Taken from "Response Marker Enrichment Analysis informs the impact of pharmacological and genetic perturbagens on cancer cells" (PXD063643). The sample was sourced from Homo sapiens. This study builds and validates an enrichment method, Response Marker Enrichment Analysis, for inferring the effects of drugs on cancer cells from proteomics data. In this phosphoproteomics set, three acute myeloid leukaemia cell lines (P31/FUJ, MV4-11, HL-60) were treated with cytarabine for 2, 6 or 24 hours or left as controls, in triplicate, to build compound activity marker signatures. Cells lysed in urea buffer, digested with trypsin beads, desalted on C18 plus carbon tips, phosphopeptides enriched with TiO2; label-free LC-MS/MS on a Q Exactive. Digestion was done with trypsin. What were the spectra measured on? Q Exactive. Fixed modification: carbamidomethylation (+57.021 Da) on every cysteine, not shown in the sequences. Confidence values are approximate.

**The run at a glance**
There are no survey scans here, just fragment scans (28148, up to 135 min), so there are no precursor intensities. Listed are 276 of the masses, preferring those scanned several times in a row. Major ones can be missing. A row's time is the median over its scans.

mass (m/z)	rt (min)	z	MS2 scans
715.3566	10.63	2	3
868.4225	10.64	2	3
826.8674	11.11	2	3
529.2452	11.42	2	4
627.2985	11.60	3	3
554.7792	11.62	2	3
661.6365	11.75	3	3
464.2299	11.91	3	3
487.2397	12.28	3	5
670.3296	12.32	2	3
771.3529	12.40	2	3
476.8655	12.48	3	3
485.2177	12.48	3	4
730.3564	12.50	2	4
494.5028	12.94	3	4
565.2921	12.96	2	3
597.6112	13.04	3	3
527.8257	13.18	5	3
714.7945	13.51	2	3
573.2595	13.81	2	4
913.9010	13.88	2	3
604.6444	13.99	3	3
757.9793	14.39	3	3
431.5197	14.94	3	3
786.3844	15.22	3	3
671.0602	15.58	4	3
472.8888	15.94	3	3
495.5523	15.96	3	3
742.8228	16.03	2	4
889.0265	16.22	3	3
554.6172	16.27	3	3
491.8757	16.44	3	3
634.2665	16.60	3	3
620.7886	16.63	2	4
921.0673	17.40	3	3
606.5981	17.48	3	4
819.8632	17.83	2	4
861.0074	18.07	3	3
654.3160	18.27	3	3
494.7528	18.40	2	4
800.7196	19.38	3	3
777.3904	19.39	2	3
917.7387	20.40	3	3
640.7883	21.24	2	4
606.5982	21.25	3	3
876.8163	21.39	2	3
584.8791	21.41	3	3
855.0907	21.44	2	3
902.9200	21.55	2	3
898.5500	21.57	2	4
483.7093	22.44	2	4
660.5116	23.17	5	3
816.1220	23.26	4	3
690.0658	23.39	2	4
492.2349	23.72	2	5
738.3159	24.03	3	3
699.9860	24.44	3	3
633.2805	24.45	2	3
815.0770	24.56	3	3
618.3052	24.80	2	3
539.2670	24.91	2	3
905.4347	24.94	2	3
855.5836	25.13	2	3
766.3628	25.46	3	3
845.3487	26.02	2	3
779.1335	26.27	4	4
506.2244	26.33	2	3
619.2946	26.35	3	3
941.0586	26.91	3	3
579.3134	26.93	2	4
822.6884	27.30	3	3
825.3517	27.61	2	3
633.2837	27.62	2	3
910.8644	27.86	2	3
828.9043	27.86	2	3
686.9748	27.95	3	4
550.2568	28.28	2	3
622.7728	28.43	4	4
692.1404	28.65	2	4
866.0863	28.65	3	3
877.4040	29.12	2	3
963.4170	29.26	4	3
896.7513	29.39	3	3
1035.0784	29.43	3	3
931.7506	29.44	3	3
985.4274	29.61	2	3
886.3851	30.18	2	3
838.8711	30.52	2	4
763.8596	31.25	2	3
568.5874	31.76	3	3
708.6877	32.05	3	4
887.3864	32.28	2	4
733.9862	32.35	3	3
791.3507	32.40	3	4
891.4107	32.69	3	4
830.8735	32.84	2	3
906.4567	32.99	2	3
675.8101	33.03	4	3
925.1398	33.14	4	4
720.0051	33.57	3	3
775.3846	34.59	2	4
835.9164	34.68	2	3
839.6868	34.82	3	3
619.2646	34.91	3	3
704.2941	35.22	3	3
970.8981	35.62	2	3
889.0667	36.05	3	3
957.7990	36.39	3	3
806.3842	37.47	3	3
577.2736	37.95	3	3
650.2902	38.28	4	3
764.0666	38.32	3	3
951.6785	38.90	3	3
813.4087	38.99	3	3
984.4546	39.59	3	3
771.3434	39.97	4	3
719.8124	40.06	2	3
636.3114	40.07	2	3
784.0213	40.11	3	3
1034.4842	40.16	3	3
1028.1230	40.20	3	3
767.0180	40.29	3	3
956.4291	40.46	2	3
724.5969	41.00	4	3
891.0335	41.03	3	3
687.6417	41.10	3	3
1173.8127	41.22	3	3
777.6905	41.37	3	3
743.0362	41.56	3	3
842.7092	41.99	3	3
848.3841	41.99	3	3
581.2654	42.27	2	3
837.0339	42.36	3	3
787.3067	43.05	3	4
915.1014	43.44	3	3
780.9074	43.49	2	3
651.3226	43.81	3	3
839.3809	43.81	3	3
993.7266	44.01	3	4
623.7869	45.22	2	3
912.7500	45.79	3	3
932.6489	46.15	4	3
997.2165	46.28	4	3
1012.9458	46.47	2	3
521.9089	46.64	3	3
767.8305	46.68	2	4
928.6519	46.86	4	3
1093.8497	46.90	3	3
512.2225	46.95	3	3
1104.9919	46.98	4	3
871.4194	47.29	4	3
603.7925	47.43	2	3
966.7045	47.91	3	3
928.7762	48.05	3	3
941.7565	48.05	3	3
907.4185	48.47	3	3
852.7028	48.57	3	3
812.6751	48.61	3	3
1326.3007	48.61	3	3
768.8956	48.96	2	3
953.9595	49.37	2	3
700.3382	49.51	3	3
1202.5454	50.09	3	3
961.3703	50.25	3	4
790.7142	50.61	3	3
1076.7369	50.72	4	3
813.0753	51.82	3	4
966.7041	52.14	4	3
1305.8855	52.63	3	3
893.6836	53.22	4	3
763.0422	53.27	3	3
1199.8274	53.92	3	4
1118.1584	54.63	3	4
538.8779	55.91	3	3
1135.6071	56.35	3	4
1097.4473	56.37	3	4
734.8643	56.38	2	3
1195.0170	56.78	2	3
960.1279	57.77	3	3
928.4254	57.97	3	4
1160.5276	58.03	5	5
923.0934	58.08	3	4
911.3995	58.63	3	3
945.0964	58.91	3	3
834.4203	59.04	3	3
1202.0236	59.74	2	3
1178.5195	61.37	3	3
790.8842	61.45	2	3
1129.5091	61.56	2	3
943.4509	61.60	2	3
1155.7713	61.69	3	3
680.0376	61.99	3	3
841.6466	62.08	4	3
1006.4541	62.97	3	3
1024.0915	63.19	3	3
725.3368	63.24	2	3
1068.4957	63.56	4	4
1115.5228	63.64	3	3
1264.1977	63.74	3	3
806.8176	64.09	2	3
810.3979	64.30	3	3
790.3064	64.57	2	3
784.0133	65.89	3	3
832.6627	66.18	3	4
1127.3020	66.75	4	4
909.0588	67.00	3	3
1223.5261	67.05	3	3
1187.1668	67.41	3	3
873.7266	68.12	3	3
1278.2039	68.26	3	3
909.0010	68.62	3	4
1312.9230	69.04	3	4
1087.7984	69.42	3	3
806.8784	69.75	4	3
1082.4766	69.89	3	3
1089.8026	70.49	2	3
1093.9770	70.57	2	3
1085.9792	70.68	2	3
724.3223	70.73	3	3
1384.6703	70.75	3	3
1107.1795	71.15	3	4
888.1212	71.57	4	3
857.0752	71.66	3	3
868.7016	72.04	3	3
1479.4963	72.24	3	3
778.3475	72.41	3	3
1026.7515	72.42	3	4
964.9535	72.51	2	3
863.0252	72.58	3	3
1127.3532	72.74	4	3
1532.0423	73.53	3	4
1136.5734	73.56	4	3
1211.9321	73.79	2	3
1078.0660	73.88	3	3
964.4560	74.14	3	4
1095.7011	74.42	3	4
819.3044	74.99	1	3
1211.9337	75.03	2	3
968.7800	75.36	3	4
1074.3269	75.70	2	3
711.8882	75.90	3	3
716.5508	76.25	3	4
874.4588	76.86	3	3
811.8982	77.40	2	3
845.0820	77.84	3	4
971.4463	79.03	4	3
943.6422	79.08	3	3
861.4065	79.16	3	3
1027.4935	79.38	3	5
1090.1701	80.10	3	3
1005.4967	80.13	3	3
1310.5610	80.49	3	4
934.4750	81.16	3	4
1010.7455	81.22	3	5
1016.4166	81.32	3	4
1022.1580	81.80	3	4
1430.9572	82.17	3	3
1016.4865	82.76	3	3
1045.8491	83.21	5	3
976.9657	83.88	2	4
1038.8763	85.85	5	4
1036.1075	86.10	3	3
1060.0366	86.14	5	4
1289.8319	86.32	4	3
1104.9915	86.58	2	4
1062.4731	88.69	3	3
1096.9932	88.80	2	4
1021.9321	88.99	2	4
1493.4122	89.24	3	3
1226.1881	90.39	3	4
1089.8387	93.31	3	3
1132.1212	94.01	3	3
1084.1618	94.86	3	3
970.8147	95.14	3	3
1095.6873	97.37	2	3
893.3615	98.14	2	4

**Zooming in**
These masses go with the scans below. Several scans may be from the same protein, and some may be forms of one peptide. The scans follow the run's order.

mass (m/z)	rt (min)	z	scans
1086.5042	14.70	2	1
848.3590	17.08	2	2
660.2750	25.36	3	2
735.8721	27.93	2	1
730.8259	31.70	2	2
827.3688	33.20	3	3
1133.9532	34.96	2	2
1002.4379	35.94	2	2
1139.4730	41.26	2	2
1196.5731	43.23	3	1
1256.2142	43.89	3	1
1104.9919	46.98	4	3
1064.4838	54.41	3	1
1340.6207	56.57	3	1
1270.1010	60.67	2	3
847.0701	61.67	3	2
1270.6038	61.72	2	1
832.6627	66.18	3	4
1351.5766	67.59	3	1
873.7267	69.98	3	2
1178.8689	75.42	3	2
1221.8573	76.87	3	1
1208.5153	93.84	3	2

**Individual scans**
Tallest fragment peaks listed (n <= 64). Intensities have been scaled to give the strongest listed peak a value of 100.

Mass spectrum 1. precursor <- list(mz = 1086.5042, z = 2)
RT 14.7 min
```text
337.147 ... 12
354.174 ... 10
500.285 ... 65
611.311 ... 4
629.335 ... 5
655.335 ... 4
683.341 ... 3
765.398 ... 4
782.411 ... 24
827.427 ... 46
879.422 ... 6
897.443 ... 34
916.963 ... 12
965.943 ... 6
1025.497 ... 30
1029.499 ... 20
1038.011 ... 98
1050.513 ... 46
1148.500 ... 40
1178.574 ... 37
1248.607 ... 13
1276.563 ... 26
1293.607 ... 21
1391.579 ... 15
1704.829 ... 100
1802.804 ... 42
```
Ranking:
1. NQKPSQVNGAPGS[Phospho]PTEPAGQK: fairly high
From: Myb-binding protein 1A (MYBBP1A, Q9BQG0)
Assigned peaks: b3-NH3 (354.174) | y5 (500.285) | y6-H2O (611.311) | y6 (629.335) | b6 (683.341) | b7-NH3 (765.398) | b7 (782.411) | y8 (827.427) | b8-NH3 (879.422) | y20 2+ (1029.499) | y11-H3PO4 (1050.513) | y11 (1148.500) | b12 (1178.574) | y13 (1276.563)

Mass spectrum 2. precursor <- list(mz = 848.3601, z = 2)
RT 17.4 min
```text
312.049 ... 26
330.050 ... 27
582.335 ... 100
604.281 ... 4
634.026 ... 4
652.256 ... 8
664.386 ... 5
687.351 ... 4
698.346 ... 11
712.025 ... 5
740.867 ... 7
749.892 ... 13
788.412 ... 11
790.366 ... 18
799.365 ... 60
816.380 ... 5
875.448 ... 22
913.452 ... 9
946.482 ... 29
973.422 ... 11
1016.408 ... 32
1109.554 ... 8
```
Ranking:
1. SDATNYASHS[Phospho]PPVNR: fairly high
2. SDATNYAS[Phospho]HSPPVNR: very low
The fragments leave the site open.
From: AMSH-like protease (STAMBPL1, Q96FJ0)
Assigned peaks (first sequence): y5 (582.335) | b6 (652.256) | y13-H3PO4 2+ (698.346) | y7-H3PO4 (788.412) | parent-H3PO4 2+ (799.365) | y8-H3PO4 (875.448) | y9-H3PO4 (946.482) | y8 (973.422) | b10-H3PO4 (1016.408) | y10-H3PO4 (1109.554)

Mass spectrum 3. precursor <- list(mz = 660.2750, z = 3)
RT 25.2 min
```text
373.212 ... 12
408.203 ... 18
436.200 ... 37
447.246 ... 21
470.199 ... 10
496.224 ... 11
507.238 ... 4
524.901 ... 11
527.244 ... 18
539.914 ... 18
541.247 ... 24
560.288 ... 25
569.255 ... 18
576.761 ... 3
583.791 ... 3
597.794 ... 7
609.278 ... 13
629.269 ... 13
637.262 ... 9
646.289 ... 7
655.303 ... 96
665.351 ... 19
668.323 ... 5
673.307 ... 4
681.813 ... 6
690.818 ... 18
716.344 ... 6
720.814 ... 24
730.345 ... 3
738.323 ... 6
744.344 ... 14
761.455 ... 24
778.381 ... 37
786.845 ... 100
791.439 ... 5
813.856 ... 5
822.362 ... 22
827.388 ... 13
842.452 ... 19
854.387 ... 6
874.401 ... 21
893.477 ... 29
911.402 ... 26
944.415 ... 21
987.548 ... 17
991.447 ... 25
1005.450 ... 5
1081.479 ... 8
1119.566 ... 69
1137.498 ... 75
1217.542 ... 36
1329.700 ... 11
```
Ranking:
1. AS[Phospho]PAPGSGHPEGPGAHLDMN: fairly high
From: Mitochondrial import receptor subunit TOM70 (TOMM70, O94826)
Assigned peaks: y11 2+ (569.255) | y5 (629.269) | y15 2+ (738.323) | b9-H3PO4 (744.344) | y16 2+ (786.845) | y17-NH3 2+ (813.856) | y17 2+ (822.362) | y8 (854.387) | y9 (911.402) | y11 (1137.498)

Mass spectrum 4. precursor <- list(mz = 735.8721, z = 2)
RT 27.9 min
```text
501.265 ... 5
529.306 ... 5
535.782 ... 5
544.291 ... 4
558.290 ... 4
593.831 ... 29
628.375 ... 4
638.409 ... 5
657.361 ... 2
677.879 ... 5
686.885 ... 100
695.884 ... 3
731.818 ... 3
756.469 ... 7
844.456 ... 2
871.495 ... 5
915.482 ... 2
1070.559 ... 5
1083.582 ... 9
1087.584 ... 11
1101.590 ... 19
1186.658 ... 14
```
Ranking:
1. SVVS[Phospho]FDKVKEPR: high
From: Scaffold attachment factor B1 (SAFB, Q15424)
Assigned peaks: y8-NH3 2+ (501.265) | y4 (529.306) | y9-H3PO4 2+ (544.291) | y10-H3PO4 2+ (593.831) | y5 (628.375) | parent-H3PO4 2+ (686.885) | y6 (756.469) | b8-H3PO4 (844.456) | y7 (871.495) | y9-H3PO4 (1087.584) | b10-H3PO4 (1101.590) | y10-H3PO4 (1186.658)

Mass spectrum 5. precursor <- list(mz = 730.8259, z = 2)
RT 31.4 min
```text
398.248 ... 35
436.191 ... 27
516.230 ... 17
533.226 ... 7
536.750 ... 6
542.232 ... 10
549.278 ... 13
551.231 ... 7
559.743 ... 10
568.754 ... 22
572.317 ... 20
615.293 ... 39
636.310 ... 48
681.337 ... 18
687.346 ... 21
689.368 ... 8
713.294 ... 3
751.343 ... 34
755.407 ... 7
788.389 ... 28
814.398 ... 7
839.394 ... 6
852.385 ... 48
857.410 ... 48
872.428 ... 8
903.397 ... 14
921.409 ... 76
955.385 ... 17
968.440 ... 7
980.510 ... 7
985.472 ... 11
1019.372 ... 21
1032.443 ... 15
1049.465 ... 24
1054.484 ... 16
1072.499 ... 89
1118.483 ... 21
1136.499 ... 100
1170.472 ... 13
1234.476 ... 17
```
Ranking:
1. ILSQS[Phospho]TDSLNM[Oxidation]R: high
From: Rho guanine nucleotide exchange factor 2 (ARHGEF2, Q92974)
Assigned peaks: y3 (436.191) | y4 (549.278) | y10-H3PO4 2+ (568.754) | y5 (636.310) | y6 (751.343) | y7-CH4SO (788.389) | b8-H3PO4 (814.398) | y7 (852.385) | y8-H3PO4 (921.409) | y8-CH4SO (955.385) | y8 (1019.372) | y9-H3PO4 (1049.465) | y10-H3PO4 (1136.499) | y10-CH4SO (1170.472) | y10 (1234.476)

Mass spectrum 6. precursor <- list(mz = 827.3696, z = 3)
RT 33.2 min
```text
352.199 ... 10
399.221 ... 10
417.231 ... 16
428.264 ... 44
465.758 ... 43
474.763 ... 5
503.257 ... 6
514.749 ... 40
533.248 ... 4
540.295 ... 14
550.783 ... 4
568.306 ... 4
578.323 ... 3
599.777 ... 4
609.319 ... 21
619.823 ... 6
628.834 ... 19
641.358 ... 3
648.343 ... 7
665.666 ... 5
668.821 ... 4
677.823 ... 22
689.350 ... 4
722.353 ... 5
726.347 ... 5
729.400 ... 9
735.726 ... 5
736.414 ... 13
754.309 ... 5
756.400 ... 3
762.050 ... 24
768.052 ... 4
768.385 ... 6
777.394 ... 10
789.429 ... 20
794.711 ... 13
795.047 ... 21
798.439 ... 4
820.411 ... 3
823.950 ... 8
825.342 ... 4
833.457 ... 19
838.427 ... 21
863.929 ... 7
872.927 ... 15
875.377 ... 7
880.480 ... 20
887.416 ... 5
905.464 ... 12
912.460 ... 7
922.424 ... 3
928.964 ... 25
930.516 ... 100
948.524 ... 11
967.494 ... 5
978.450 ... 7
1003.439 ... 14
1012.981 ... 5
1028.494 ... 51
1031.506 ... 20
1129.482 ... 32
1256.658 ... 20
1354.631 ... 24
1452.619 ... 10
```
Ranking:
1. FAAHIS[Phospho]PAQGS[Phospho]PKPPPAAS[Phospho]PGVR: fairly high
From: Transcription factor EB (TFEB, P19484)
Assigned peaks: y9-H3PO4 2+ (417.231) | y4 (428.264) | y10-H3PO4 2+ (465.758) | y10 2+ (514.749) | b5 (540.295) | b6-H3PO4 (609.319) | b13-H3PO4 2+ (677.823) | b14-H3PO4 2+ (726.347) | y8-H3PO4 (736.414) | b8-H3PO4 (777.394) | parent-H3PO4 3+ (794.711) | parent-H3PO4 3+ M+1 (795.047) | y9-H3PO4 (833.457) | y17-H3PO4 2+ (838.427) | b8 (875.377) | y17 2+ (887.416) | b9-H3PO4 (905.464) | y10-H3PO4 (930.516) | y19-H3PO4 2+ (978.450) | b9 (1003.439) | y10 (1028.494) | b11-H3PO4 (1129.482) | b13-H3PO4 (1354.631) | b13 (1452.619)

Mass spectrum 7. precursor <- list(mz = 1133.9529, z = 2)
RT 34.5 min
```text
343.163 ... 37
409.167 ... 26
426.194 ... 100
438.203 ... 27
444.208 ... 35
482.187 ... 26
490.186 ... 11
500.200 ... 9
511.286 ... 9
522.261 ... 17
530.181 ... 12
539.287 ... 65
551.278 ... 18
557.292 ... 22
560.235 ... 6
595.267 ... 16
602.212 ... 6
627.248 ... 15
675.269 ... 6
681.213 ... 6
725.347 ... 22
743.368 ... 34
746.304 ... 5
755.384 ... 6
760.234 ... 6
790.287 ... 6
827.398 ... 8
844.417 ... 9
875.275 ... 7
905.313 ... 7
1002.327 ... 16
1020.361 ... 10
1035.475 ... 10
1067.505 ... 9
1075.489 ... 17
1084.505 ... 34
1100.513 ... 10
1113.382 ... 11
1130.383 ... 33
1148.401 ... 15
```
Ranking:
1. GLMEEDAEPIFEDVMMS[Phospho]SR isolated at M+1: low
2. GLMEEDAEPIFEDVMMSS[Phospho]R isolated at M+1: very low
The fragments leave the site open.
From: Cohesin subunit SA-1 (STAG1, Q8WVM7), if the peptide is right
Assigned peaks (first sequence): b5 (560.235) | b6 (675.269) | b7 (746.304) | y6 (790.287) | y7 (905.313)

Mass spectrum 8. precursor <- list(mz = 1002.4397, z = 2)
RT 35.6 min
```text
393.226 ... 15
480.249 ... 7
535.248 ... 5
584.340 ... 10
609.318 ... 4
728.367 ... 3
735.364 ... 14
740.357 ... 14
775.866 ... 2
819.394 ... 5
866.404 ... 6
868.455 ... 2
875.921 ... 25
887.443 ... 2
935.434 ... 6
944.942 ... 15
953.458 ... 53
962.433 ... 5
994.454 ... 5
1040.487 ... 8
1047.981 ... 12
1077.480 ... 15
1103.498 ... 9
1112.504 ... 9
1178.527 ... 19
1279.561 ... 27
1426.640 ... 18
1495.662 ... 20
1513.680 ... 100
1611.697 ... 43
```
Ranking:
1. GVHVSFTTGST[Phospho]DSLASDSR: low
2. GVHVSFTTGS[Phospho]TDSLASDSR: low
3. GVHVSFTT[Phospho]GSTDSLASDSR: very low
The fragments leave the site open.
From: Inactive tyrosine-protein kinase PRAG1 (PRAG1, Q86YV5)
Assigned peaks (first sequence): b4 (393.226) | b5 (480.249) | y5 (535.248) | b6-H2O (609.318) | b7 (728.367) | y7 (735.364) | b18-H3PO4 2+ (866.404) | parent-H3PO4 2+ (953.458) | y11-H3PO4 (1077.480) | y12-H3PO4 (1178.527) | y13-H3PO4 (1279.561) | y14-H3PO4 (1426.640) | y15-H3PO4 (1513.680)

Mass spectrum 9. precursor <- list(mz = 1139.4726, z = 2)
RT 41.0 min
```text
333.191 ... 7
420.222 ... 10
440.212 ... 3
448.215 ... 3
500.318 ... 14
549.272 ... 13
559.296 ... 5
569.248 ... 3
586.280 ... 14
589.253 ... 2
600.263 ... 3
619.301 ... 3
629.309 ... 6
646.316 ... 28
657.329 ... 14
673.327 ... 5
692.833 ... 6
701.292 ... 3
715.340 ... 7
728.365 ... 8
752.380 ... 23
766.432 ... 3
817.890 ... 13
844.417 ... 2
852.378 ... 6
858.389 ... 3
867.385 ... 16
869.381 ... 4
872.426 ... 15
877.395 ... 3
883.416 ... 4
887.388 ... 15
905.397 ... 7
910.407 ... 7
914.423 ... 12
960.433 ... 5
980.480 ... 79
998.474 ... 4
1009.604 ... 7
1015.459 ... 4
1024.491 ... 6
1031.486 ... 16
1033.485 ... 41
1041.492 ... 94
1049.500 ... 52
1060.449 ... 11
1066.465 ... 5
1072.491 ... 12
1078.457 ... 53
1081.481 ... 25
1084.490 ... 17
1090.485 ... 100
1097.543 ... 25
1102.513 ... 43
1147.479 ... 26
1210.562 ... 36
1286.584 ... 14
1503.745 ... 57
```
Ranking:
1. SSSVSPSSWKS[Phospho]PPAS[Phospho]PESWK: high
From: Chromosome alignment-maintaining phosphoprotein 1 (CHAMP1, Q96JM3)
Assigned peaks: y2 (333.191) | y3 (420.222) | y5 (646.316) | y6-H3PO4 (715.340) | b9-H2O (887.388) | b9 (905.397) | y16-H3PO4 2+ (910.407) | y9-H3PO4 (980.480) | b10 (1033.485) | y9-H2O (1060.449) | y9 (1078.457) | parent-H3PO4 2+ (1090.485) | b11-H3PO4 (1102.513) | y10-H3PO4 (1147.479)

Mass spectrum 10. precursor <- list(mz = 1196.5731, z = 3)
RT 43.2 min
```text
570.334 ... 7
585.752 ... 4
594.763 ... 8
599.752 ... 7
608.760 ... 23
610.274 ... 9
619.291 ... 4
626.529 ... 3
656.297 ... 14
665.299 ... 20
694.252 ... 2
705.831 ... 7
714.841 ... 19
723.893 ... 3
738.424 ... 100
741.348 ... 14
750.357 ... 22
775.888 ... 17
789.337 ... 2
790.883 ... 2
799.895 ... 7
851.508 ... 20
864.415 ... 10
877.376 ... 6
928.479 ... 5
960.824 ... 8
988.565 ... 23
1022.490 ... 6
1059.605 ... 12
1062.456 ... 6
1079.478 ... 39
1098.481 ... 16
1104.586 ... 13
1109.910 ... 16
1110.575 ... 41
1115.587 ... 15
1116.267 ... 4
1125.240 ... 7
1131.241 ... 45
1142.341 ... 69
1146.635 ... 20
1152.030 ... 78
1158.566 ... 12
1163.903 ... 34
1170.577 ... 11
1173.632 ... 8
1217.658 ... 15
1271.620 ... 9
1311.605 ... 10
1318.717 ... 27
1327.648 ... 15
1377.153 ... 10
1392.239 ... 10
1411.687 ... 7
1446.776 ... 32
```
Ranking:
1. SS[Phospho]PQLDPLRKS[Phospho]PTM[Oxidation]EQAVQTASAHLPAPAAVGR: low
2. S[Phospho]SPQLDPLRKS[Phospho]PTM[Oxidation]EQAVQTASAHLPAPAAVGR: very low
3. S[Phospho]S[Phospho]PQLDPLRKSPTM[Oxidation]EQAVQTASAHLPAPAAVGR: very low
The fragments leave the site open.
From: Protein LSM14 homolog A (LSM14A, Q8ND56), if the peptide is right
Assigned peaks (first sequence): y6 (570.334) | y15 2+ (723.893) | y8 (738.424) | y9 (851.508) | y10 (988.565) | y11 (1059.605) | b18-H2O 2+ (1062.456) | y12 (1146.635) | parent-H3PO4 3+ (1163.903) | b11-H3PO4 (1271.620) | y14 (1318.717) | y15 (1446.776)

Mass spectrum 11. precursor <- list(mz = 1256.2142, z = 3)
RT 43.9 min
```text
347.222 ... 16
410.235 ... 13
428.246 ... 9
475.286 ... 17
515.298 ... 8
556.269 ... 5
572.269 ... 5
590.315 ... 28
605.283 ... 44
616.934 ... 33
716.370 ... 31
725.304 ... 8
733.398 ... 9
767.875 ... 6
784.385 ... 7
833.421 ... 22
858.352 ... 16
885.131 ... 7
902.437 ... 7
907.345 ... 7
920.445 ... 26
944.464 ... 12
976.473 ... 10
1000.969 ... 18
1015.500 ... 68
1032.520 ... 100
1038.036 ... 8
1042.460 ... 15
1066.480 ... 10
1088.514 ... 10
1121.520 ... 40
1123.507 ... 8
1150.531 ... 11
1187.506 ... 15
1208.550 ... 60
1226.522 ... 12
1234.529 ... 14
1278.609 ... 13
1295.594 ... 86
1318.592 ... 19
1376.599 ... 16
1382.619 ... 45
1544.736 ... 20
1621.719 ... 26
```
Ranking:
1. QSLVPAHPMAPPS[Phospho]PSTTSSNNNSSSSSNSGWDQLSK isolated at M+2: very low
2. QSLVPAHPMAPPSPS[Phospho]TTSSNN[Deamidated]NSSSSSNSGWDQLSK isolated at M+1: very low
3. QSLVPAHPMAPPSPS[Phospho]TTSSN[Deamidated]NNSSSSSNSGWDQLSK isolated at M+1: very low
4. QSLVPAHPMAPPSPS[Phospho]TTSSNNN[Deamidated]SSSSSNSGWDQLSK isolated at M+1: very low
From: RNA-binding motif, single-stranded-interacting protein 1 (RBMS1, P29558), if the peptide is right
Assigned peaks (first sequence): y3 (347.222) | b4-H2O (410.235) | b4 (428.246) | y4 (475.286) | y5 (590.315) | PAHPMA internal (605.283) | b7-NH3 (716.370) | b7 (733.398) | y7 (833.421) | y8-H2O (902.437) | y8 (920.445) | b9-NH3 (944.464) | b10-NH3 (1015.500) | b10 (1032.520) | y10 (1121.520) | y11 (1208.550) | b24-H2O 2+ (1226.522) | y12 (1295.594) | b13-NH3 (1376.599) | y13 (1382.619)

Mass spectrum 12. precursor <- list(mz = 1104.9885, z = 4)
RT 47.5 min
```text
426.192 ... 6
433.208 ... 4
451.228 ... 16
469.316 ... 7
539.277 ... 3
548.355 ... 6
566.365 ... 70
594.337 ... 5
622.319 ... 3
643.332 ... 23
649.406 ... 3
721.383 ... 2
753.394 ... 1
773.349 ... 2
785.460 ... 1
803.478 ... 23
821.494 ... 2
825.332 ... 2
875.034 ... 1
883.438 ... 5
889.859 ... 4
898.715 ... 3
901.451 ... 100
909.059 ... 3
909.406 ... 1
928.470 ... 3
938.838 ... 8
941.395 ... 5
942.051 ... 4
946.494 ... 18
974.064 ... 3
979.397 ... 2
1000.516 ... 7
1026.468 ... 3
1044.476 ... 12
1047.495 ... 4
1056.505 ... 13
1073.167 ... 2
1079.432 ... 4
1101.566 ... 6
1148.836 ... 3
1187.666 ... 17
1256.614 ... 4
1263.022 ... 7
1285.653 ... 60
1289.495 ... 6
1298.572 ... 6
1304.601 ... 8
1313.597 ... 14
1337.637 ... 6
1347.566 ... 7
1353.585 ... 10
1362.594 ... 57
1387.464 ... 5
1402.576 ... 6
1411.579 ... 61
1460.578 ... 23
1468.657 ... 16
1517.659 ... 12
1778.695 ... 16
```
Ranking:
1. VLPS[Phospho]ISLS[Phospho]PGPQPPKS[Phospho]PGPHSEEEDEAEPSTVPGT[Phospho]PPPKK: very low
2. VLPSIS[Phospho]LS[Phospho]PGPQPPKS[Phospho]PGPHSEEEDEAEPSTVPGT[Phospho]PPPKK: very low
3. VLPSISLS[Phospho]PGPQPPKS[Phospho]PGPHS[Phospho]EEEDEAEPSTVPGT[Phospho]PPPKK: very low
The fragments leave the site open.
From: Cell cycle checkpoint control protein RAD9A (RAD9A, Q99638), if the peptide is right
Assigned peaks (first sequence): y8 2+ (451.228) | y4 (469.316) | PSTVPG internal (539.277) | y5 (566.365) | y12-H3PO4 2+ (594.337) | y12 2+ (643.332) | y6-H3PO4 (649.406) | y8-H3PO4 (803.478) | y8-H2O (883.438) | y8 (901.451) | y9 (1000.516) | y10 (1101.566) | y12-H3PO4 (1187.666) | y12 (1285.653) | b28-H3PO4 2+ (1517.659)

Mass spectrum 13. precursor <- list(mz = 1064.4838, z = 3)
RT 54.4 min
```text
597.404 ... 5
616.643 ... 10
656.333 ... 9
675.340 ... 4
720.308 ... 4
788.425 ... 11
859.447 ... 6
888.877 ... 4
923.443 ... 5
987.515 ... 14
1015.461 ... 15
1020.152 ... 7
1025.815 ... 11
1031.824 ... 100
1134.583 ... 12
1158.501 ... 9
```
Ranking:
1. RIEEFLAQFQSLDETKEEEDASGS[Phospho]QPK: very low
2. RIEEFLAQFQSLDETKEEEDAS[Phospho]GSQPK: very low
3. RIEEFLAQFQS[Phospho]LDETKEEEDASGSQPK: very low
The fragments leave the site open.
From: Origin recognition complex subunit 3 (ORC3, Q9UBD5), if the peptide is right
Assigned peaks (first sequence): y7-H3PO4 (656.333) | b5 (675.340) | b6 (788.425) | b8 (987.515) | parent-H3PO4 3+ (1031.824) | b9 (1134.583) | y11-H3PO4 (1158.501)

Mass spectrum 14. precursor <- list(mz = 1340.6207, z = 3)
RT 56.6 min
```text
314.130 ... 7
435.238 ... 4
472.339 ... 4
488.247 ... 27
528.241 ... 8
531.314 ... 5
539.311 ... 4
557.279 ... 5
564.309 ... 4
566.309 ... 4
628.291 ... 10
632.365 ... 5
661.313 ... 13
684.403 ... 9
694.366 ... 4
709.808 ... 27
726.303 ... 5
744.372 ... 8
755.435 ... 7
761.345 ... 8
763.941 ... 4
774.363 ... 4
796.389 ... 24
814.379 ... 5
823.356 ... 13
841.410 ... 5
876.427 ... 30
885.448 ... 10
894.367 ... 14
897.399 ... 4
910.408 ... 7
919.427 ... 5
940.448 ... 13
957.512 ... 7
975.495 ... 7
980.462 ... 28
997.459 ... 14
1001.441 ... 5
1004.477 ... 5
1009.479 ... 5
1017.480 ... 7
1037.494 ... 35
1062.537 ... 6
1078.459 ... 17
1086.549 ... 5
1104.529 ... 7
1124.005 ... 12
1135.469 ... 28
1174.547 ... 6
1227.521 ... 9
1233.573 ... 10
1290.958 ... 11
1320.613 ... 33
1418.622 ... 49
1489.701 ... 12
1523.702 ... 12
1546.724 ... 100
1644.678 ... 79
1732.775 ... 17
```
Ranking:
1. QSHFPETLGPPSASSPESPVLAASPEPWGPSPAAS[Phospho]PESR isolated at M+1: fairly high
From: Chromosome alignment-maintaining phosphoprotein 1 (CHAMP1, Q96JM3)
Assigned peaks: y4 (488.247) | y6-H3PO4 (628.291) | y13 2+ (709.808) | b6 (726.303) | y8-H3PO4 (796.389) | y8 (894.367) | b18-NH3 2+ (910.408) | b8 (940.448) | b9-NH3 (980.462) | b9 (997.459) | y11-H3PO4 (1037.494) | y10 (1078.459) | y22-H3PO4 2+ (1086.549) | y11 (1135.469) | b11-NH3 (1174.547) | y13-H3PO4 (1320.613) | y13 (1418.622) | b15 (1523.702) | y15-H3PO4 (1546.724) | y15 (1644.678) | b17-NH3 (1732.775)

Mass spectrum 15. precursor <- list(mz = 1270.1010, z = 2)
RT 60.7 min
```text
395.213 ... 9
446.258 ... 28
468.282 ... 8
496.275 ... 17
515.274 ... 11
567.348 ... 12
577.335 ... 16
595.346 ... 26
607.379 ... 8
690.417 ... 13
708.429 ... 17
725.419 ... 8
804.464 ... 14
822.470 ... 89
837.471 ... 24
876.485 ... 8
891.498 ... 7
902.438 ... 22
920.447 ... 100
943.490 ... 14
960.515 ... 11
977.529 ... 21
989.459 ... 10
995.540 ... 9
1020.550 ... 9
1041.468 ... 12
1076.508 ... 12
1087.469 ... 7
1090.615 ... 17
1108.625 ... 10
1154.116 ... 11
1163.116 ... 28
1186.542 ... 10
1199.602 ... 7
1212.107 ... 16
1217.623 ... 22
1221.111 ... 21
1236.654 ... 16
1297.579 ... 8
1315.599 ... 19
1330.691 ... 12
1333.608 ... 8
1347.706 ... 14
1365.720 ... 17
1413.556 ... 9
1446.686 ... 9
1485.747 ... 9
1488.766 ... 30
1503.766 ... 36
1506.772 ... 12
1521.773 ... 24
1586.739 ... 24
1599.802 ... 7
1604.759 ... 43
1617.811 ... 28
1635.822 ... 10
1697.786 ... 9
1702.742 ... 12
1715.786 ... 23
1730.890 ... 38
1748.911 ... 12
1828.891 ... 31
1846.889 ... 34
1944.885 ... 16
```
Ranking:
1. TPSPLVLEGTIEQSS[Phospho]PPLS[Phospho]PTTK: fairly high
2. TPSPLVLEGTIEQS[Phospho]SPPLS[Phospho]PTTK: very low
The fragments leave the site open.
From: Lymphocyte-specific protein 1 (LSP1, P33241)
Assigned peaks (first sequence): y4 (446.258) | a5 (468.282) | b5 (496.275) | y5-H3PO4 (515.274) | a6 (567.348) | b6-H2O (577.335) | b6 (595.346) | PSPLVL internal (607.379) | b7-H2O (690.417) | b7 (708.429) | y7-H3PO4 (725.419) | y8-H3PO4 (822.470) | b8 (837.471) | b9-H2O (876.485) | y8-H2O (902.438) | y8 (920.447) | b10-H2O (977.529) | y9-H3PO4 (989.459) | b10 (995.540) | y10-H3PO4 (1076.508) | b11-H2O (1090.615) | b11 (1108.625) | parent-H3PO4 2+ (1221.111) | y12-H3PO4 (1333.608) | b13-H2O (1347.706) | b13 (1365.720) | y12-H2O (1413.556) | y13-H3PO4 (1446.686) | b15-H3PO4 (1521.773) | y15-H3PO4 (1604.759) | y15 (1702.742) | y17-H3PO4 (1846.889) | y17 (1944.885)

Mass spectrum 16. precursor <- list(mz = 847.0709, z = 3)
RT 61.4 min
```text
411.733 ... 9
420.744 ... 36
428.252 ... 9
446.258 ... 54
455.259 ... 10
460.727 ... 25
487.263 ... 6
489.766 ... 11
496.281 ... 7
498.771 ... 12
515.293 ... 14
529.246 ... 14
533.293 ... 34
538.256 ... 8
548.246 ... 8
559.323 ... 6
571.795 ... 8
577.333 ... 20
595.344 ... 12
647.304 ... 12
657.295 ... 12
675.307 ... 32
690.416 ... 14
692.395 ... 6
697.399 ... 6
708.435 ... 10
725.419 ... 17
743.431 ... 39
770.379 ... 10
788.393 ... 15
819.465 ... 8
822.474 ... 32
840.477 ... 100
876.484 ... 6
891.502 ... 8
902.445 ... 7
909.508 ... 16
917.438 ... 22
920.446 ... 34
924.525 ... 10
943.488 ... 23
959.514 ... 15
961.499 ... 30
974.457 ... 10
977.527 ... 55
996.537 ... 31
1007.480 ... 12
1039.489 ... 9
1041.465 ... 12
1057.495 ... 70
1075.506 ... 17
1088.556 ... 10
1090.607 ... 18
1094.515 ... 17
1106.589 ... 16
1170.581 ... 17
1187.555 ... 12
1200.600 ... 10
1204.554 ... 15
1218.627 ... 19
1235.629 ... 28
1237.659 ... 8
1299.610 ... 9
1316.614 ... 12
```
Ranking:
1. T[Phospho]PSPLVLEGTIEQSS[Phospho]PPLSPTTK: medium
2. TPS[Phospho]PLVLEGTIEQSS[Phospho]PPLSPTTK: very low
The fragments leave the site open.
From: Lymphocyte-specific protein 1 (LSP1, P33241)
Assigned peaks (first sequence): y8 2+ (420.744) | y4-H2O (428.252) | y4 (446.258) | y9-H3PO4 2+ (455.259) | y10-H3PO4 2+ (498.771) | y5 (533.293) | b6-H3PO4 (577.333) | b6-H2O (657.295) | b6 (675.307) | b7-H3PO4 (690.416) | y7-H2O (725.419) | y7 (743.431) | b7-H2O (770.379) | b7 (788.393) | b8-H3PO4 (819.465) | y8-H2O (822.474) | y8 (840.477) | b9-H3PO4 (876.484) | y9-H3PO4 (909.508) | b8 (917.438) | b9 (974.457) | b10-H3PO4 (977.527) | y10-H3PO4 (996.537) | y9 (1007.480) | b10-H2O (1057.495) | b10 (1075.506) | b11-H3PO4 (1090.607) | y10 (1094.515) | b11-H2O (1170.581) | y11-H2O (1204.554) | b12-H2O (1299.610)

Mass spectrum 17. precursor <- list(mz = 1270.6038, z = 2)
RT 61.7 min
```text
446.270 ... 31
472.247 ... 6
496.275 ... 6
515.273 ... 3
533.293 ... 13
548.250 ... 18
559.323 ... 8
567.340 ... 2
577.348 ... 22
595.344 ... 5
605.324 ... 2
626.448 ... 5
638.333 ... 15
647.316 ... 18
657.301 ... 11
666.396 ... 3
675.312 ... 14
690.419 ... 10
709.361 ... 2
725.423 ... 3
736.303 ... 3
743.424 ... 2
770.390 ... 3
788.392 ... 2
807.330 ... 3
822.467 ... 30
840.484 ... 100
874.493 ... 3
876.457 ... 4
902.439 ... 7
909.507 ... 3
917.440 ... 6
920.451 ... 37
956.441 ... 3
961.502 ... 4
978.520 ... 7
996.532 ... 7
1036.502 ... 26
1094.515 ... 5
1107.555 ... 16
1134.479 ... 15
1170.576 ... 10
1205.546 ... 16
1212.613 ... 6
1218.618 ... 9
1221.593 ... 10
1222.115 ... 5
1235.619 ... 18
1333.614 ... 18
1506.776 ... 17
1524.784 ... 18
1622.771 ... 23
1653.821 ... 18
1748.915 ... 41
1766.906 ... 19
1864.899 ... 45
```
Ranking:
1. TPS[Phospho]PLVLEGTIEQSS[Phospho]PPLSPTTK isolated at M+1: very low
2. T[Phospho]PSPLVLEGTIEQSS[Phospho]PPLSPTTK isolated at M+1: very low
3. TPS[Phospho]PLVLEGTIEQSSPPLS[Phospho]PTTK isolated at M+1: very low
4. T[Phospho]PSPLVLEGTIEQSSPPLS[Phospho]PTTK isolated at M+1: very low
The fragments leave the site open.
From: Lymphocyte-specific protein 1 (LSP1, P33241)
Assigned peaks (first sequence): PLSPT internal (496.275) | y5 (533.293) | a6 (647.316) | b6-H2O (657.301) | b6 (675.312) | b7-H3PO4 (690.419) | y7-H2O (725.423) | y7 (743.424) | b7-H2O (770.390) | b7 (788.392) | y8-H2O (822.467) | y8 (840.484) | y9-H3PO4 (909.507) | b8 (917.440) | y10-H3PO4 (996.532) | y10 (1094.515) | b11-H2O (1170.576) | y11-NH3 (1205.546) | y12-H2O (1333.614) | y15-H3PO4 (1524.784) | y15 (1622.771) | y17-H3PO4 (1766.906) | y17 (1864.899)

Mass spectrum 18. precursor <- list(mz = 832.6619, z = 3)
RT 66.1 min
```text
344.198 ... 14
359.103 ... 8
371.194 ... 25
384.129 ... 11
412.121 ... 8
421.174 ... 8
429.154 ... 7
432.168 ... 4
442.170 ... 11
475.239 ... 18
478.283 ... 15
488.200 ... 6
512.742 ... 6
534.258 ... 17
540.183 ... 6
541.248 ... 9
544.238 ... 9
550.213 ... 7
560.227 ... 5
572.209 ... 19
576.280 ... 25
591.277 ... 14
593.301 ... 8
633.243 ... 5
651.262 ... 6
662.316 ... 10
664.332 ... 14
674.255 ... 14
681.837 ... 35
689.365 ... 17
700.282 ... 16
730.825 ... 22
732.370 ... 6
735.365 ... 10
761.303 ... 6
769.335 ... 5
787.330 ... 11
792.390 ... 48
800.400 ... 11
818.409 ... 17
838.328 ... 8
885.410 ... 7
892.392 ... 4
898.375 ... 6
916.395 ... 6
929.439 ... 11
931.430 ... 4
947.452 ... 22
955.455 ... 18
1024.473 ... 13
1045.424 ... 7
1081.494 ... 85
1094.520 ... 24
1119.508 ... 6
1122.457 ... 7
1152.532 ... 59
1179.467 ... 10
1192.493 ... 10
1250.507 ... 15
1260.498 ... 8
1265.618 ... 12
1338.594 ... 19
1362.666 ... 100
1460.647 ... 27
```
Ranking: unassigned

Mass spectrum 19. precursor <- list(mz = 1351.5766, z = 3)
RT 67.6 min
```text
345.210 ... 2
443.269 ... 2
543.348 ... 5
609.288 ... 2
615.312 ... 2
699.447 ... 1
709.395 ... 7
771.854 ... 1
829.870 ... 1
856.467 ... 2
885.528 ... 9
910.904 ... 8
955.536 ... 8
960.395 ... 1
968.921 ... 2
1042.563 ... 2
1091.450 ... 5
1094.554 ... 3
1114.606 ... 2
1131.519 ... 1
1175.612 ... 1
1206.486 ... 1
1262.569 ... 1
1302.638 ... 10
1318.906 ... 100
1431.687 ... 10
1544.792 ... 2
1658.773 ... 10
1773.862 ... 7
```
Ranking:
1. NRPLLDFVSMEELNDMDDYDS[Phospho]EDDNDWRPTVVK: fairly high
From: PHD finger protein 14 (PHF14, O94880)
Assigned peaks: y7 2+ (443.269) | y5 (543.348) | y10 2+ (615.312) | y6 (699.447) | b6 (709.395) | y13-H3PO4 2+ (771.854) | b7 (856.467) | y7 (885.528) | y15-H3PO4 2+ (910.904) | b8 (955.536) | b9 (1042.563) | y18-H3PO4 2+ (1091.450) | y9 (1114.606) | b11 (1302.638) | parent-H3PO4 3+ (1318.906) | b12 (1431.687) | b13 (1544.792) | b15 (1773.862)

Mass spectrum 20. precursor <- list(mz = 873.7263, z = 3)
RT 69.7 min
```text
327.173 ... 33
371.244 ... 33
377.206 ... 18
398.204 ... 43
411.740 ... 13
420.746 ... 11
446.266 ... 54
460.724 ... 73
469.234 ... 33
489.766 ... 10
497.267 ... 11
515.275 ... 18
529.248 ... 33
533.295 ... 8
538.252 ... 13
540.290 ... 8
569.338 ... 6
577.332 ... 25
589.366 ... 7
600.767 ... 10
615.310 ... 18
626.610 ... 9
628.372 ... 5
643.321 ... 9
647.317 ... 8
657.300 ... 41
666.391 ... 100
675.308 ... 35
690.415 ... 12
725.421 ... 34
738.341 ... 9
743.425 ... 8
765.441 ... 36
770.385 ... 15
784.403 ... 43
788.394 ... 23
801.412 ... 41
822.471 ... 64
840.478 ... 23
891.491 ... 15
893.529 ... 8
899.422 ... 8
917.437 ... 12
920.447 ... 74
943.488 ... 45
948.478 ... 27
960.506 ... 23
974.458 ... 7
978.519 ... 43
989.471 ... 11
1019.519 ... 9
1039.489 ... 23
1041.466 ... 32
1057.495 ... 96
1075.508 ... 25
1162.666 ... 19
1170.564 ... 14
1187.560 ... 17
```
Ranking:
1. TPS[Phospho]PLVLEGTIEQSS[Phospho]PPLS[Phospho]PTTK: low
2. TPS[Phospho]PLVLEGTIEQS[Phospho]SPPLS[Phospho]PTTK: very low
3. T[Phospho]PSPLVLEGTIEQSS[Phospho]PPLS[Phospho]PTTK: very low
4. T[Phospho]PSPLVLEGTIEQS[Phospho]SPPLS[Phospho]PTTK: very low
The fragments leave the site open.
From: Lymphocyte-specific protein 1 (LSP1, P33241)
Assigned peaks (first sequence): y8-H3PO4 2+ (411.740) | y4 (446.266) | y8 2+ (460.724) | b6-H3PO4 (577.332) | y6-H3PO4 (628.372) | a6 (647.317) | b6-H2O (657.300) | b6 (675.308) | b7-H3PO4 (690.415) | y7-H3PO4 (725.421) | b7-H2O (770.385) | b7 (788.394) | y8-H3PO4 (822.471) | b8-H2O (899.422) | b8 (917.437) | y8 (920.447) | b9 (974.458) | y9-H3PO4 (989.471) | b10-H2O (1057.495) | b10 (1075.508)

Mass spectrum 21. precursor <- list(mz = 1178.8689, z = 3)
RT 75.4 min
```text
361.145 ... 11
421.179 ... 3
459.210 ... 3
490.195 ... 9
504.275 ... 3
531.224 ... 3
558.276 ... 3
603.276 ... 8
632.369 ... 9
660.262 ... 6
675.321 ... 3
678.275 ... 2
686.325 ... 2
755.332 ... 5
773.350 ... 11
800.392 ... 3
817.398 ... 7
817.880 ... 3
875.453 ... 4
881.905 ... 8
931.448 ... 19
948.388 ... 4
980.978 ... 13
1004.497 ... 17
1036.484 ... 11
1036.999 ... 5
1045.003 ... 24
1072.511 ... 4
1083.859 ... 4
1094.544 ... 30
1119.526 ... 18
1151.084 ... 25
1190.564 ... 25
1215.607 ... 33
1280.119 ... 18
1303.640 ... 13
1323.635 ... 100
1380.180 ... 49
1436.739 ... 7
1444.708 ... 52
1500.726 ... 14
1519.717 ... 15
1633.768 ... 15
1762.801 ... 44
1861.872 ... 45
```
Ranking:
1. STS[Phospho]YQELSEELVQVVENSELADEQDKETVR: low
2. ST[Phospho]SYQELSEELVQVVENSELADEQDKETVR: very low
3. S[Phospho]TSYQELSEELVQVVENSELADEQDKETVR: very low
The fragments leave the site open.
From: Proton-activated chloride channel (PACC1, Q9H813)
Assigned peaks (first sequence): ELSE internal (459.210) | y4 (504.275) | y5 (632.369) | b6-H3PO4 (678.275) | y7 (875.453) | y15 2+ (881.905) | y16 2+ (931.448) | y17 2+ (980.978) | y8 (1004.497) | y18-NH3 2+ (1036.484) | y18 2+ (1045.003) | y19 2+ (1094.544) | y9 (1119.526) | y20 2+ (1151.084) | y10 (1190.564) | y21 2+ (1215.607) | y22 2+ (1280.119) | y11 (1303.640) | y23 2+ (1323.635) | y24 2+ (1380.180) | y25 2+ (1444.708) | y13 (1519.717) | y14 (1633.768) | y15 (1762.801) | y16 (1861.872)

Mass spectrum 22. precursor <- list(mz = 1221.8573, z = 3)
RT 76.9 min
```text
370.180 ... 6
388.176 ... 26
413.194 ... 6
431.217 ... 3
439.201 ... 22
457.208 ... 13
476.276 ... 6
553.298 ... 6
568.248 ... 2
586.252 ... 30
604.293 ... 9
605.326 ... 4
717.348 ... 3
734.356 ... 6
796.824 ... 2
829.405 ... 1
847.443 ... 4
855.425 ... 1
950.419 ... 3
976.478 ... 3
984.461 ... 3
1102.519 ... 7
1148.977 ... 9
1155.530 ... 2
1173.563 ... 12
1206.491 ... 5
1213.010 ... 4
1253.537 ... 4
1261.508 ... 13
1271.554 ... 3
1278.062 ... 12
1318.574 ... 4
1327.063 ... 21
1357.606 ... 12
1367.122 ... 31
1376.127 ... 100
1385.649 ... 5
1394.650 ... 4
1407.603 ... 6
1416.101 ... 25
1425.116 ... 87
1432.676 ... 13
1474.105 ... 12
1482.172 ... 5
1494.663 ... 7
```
Ranking:
1. [Acetyl]-MITSELPVLQDSTNETTAHS[Phospho]DAGS[Phospho]ELEETEVK: low
2. [Acetyl]-MITSELPVLQDS[Phospho]TNETTAHSDAGS[Phospho]ELEETEVK: very low
3. [Acetyl]-MITSELPVLQDSTNETT[Phospho]AHSDAGS[Phospho]ELEETEVK: very low
4. [Acetyl]-MITSELPVLQDST[Phospho]NETTAHSDAGS[Phospho]ELEETEVK: very low
The fragments leave the site open.
From: Cohesin subunit SA-1 (STAG1, Q8WVM7), if the peptide is right
Assigned peaks (first sequence): b3-H2O (370.180) | ITSE internal (431.217) | b4-H2O (457.208) | y4 (476.276) | PVLQD internal (553.298) | b5-H2O (586.252) | y5 (605.326) | b6 (717.348) | y6 (734.356) | y14-H3PO4 2+ (796.824) | y7 (847.443) | y8 (976.478) | y10-H3PO4 (1102.519) | y21-H3PO4 2+ (1148.977) | y11-H3PO4 (1173.563) | y22-H3PO4 2+ (1206.491) | y11-H2O (1253.537) | y11 (1271.554) | y24-H3PO4 2+ (1327.063) | y26-H3PO4 2+ (1425.116) | y26 2+ (1474.105)

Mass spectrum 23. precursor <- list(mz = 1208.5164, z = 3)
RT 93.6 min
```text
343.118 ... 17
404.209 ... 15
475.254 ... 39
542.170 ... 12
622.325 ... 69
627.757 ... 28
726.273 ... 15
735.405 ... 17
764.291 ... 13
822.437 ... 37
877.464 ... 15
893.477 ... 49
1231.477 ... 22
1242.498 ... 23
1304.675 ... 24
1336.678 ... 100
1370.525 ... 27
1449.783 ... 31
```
Ranking:
1. ALGGEDS[Phospho]ENEEELGDEAMM[Oxidation]ALDQSLASLFAEQK: low
2. ALGGEDS[Phospho]ENEEELGDEAM[Oxidation]MALDQSLASLFAEQK: low
The fragments leave the site open.
From: Myb-binding protein 1A (MYBBP1A, Q9BQG0)
Assigned peaks (first sequence): y3 (404.209) | y4 (475.254) | y5 (622.325) | y6 (735.405) | y7 (822.437) | y8 (893.477) | b12-H3PO4 (1242.498) | y12 (1336.678) | y13 (1449.783)

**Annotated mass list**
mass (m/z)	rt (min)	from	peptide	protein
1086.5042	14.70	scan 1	NQKPSQVNGAPGS[Phospho]PTEPAGQK	MYBBP1A
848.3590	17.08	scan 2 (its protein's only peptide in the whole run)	SDATNYASHS[Phospho]PPVNR (site uncertain)	STAMBPL1 (rests on one peptide)
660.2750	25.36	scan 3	AS[Phospho]PAPGSGHPEGPGAHLDMN	TOMM70
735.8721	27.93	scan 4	SVVS[Phospho]FDKVKEPR	SAFB
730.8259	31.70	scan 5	ILSQS[Phospho]TDSLNM[Oxidation]R	ARHGEF2
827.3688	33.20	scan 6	FAAHIS[Phospho]PAQGS[Phospho]PKPPPAAS[Phospho]PGVR	TFEB
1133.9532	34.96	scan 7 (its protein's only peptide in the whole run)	GLMEEDAEPIFEDVMMS[Phospho]SR isolated at M+1 (only a guess)	STAG1, if the peptide is right (rests on one peptide)
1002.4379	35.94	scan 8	GVHVSFTTGST[Phospho]DSLASDSR (site uncertain)	PRAG1
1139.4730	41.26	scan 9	SSSVSPSSWKS[Phospho]PPAS[Phospho]PESWK	CHAMP1
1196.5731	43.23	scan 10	SS[Phospho]PQLDPLRKS[Phospho]PTM[Oxidation]EQAVQTASAHLPAPAAVGR (only a guess)	LSM14A, if the peptide is right
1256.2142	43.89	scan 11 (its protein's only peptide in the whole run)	QSLVPAHPMAPPS[Phospho]PSTTSSNNNSSSSSNSGWDQLSK isolated at M+2 (only a guess)	RBMS1, if the peptide is right (rests on one peptide)
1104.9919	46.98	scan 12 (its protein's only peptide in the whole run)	VLPS[Phospho]ISLS[Phospho]PGPQPPKS[Phospho]PGPHSEEEDEAEPSTVPGT[Phospho]PPPKK (only a guess)	RAD9A, if the peptide is right (rests on one peptide)
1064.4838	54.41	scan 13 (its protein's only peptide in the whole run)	RIEEFLAQFQSLDETKEEEDASGS[Phospho]QPK (only a guess)	ORC3, if the peptide is right (rests on one peptide)
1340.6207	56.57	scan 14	QSHFPETLGPPSASSPESPVLAASPEPWGPSPAAS[Phospho]PESR isolated at M+1	CHAMP1
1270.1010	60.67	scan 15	TPSPLVLEGTIEQSS[Phospho]PPLS[Phospho]PTTK (site uncertain)	LSP1
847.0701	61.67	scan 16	T[Phospho]PSPLVLEGTIEQSS[Phospho]PPLSPTTK (site uncertain)	LSP1
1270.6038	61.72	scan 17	TPS[Phospho]PLVLEGTIEQSS[Phospho]PPLSPTTK isolated at M+1 (site uncertain)	LSP1
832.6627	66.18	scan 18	not assigned	-
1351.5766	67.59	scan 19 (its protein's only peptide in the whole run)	NRPLLDFVSMEELNDMDDYDS[Phospho]EDDNDWRPTVVK	PHF14 (rests on one peptide)
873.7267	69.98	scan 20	TPS[Phospho]PLVLEGTIEQSS[Phospho]PPLS[Phospho]PTTK (site uncertain)	LSP1
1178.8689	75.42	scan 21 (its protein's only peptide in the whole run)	STS[Phospho]YQELSEELVQVVENSELADEQDKETVR (site uncertain)	PACC1 (rests on one peptide)
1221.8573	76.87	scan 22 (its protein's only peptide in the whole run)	[Acetyl]-MITSELPVLQDSTNETTAHS[Phospho]DAGS[Phospho]ELEETEVK (only a guess)	STAG1, if the peptide is right (rests on one peptide)
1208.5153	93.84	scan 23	ALGGEDS[Phospho]ENEEELGDEAMM[Oxidation]ALDQSLASLFAEQK (site uncertain)	MYBBP1A

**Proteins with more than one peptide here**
- Scans 1 and 23: 2 peptides of Myb-binding protein 1A (MYBBP1A, Q9BQG0). These scans cover residues 769-801 and 1255-1275 of its 1328 residues.
- Scans 9 and 14: 2 peptides of Chromosome alignment-maintaining phosphoprotein 1 (CHAMP1, Q96JM3). These scans cover residues 230-268 and 372-391 of its 812 residues.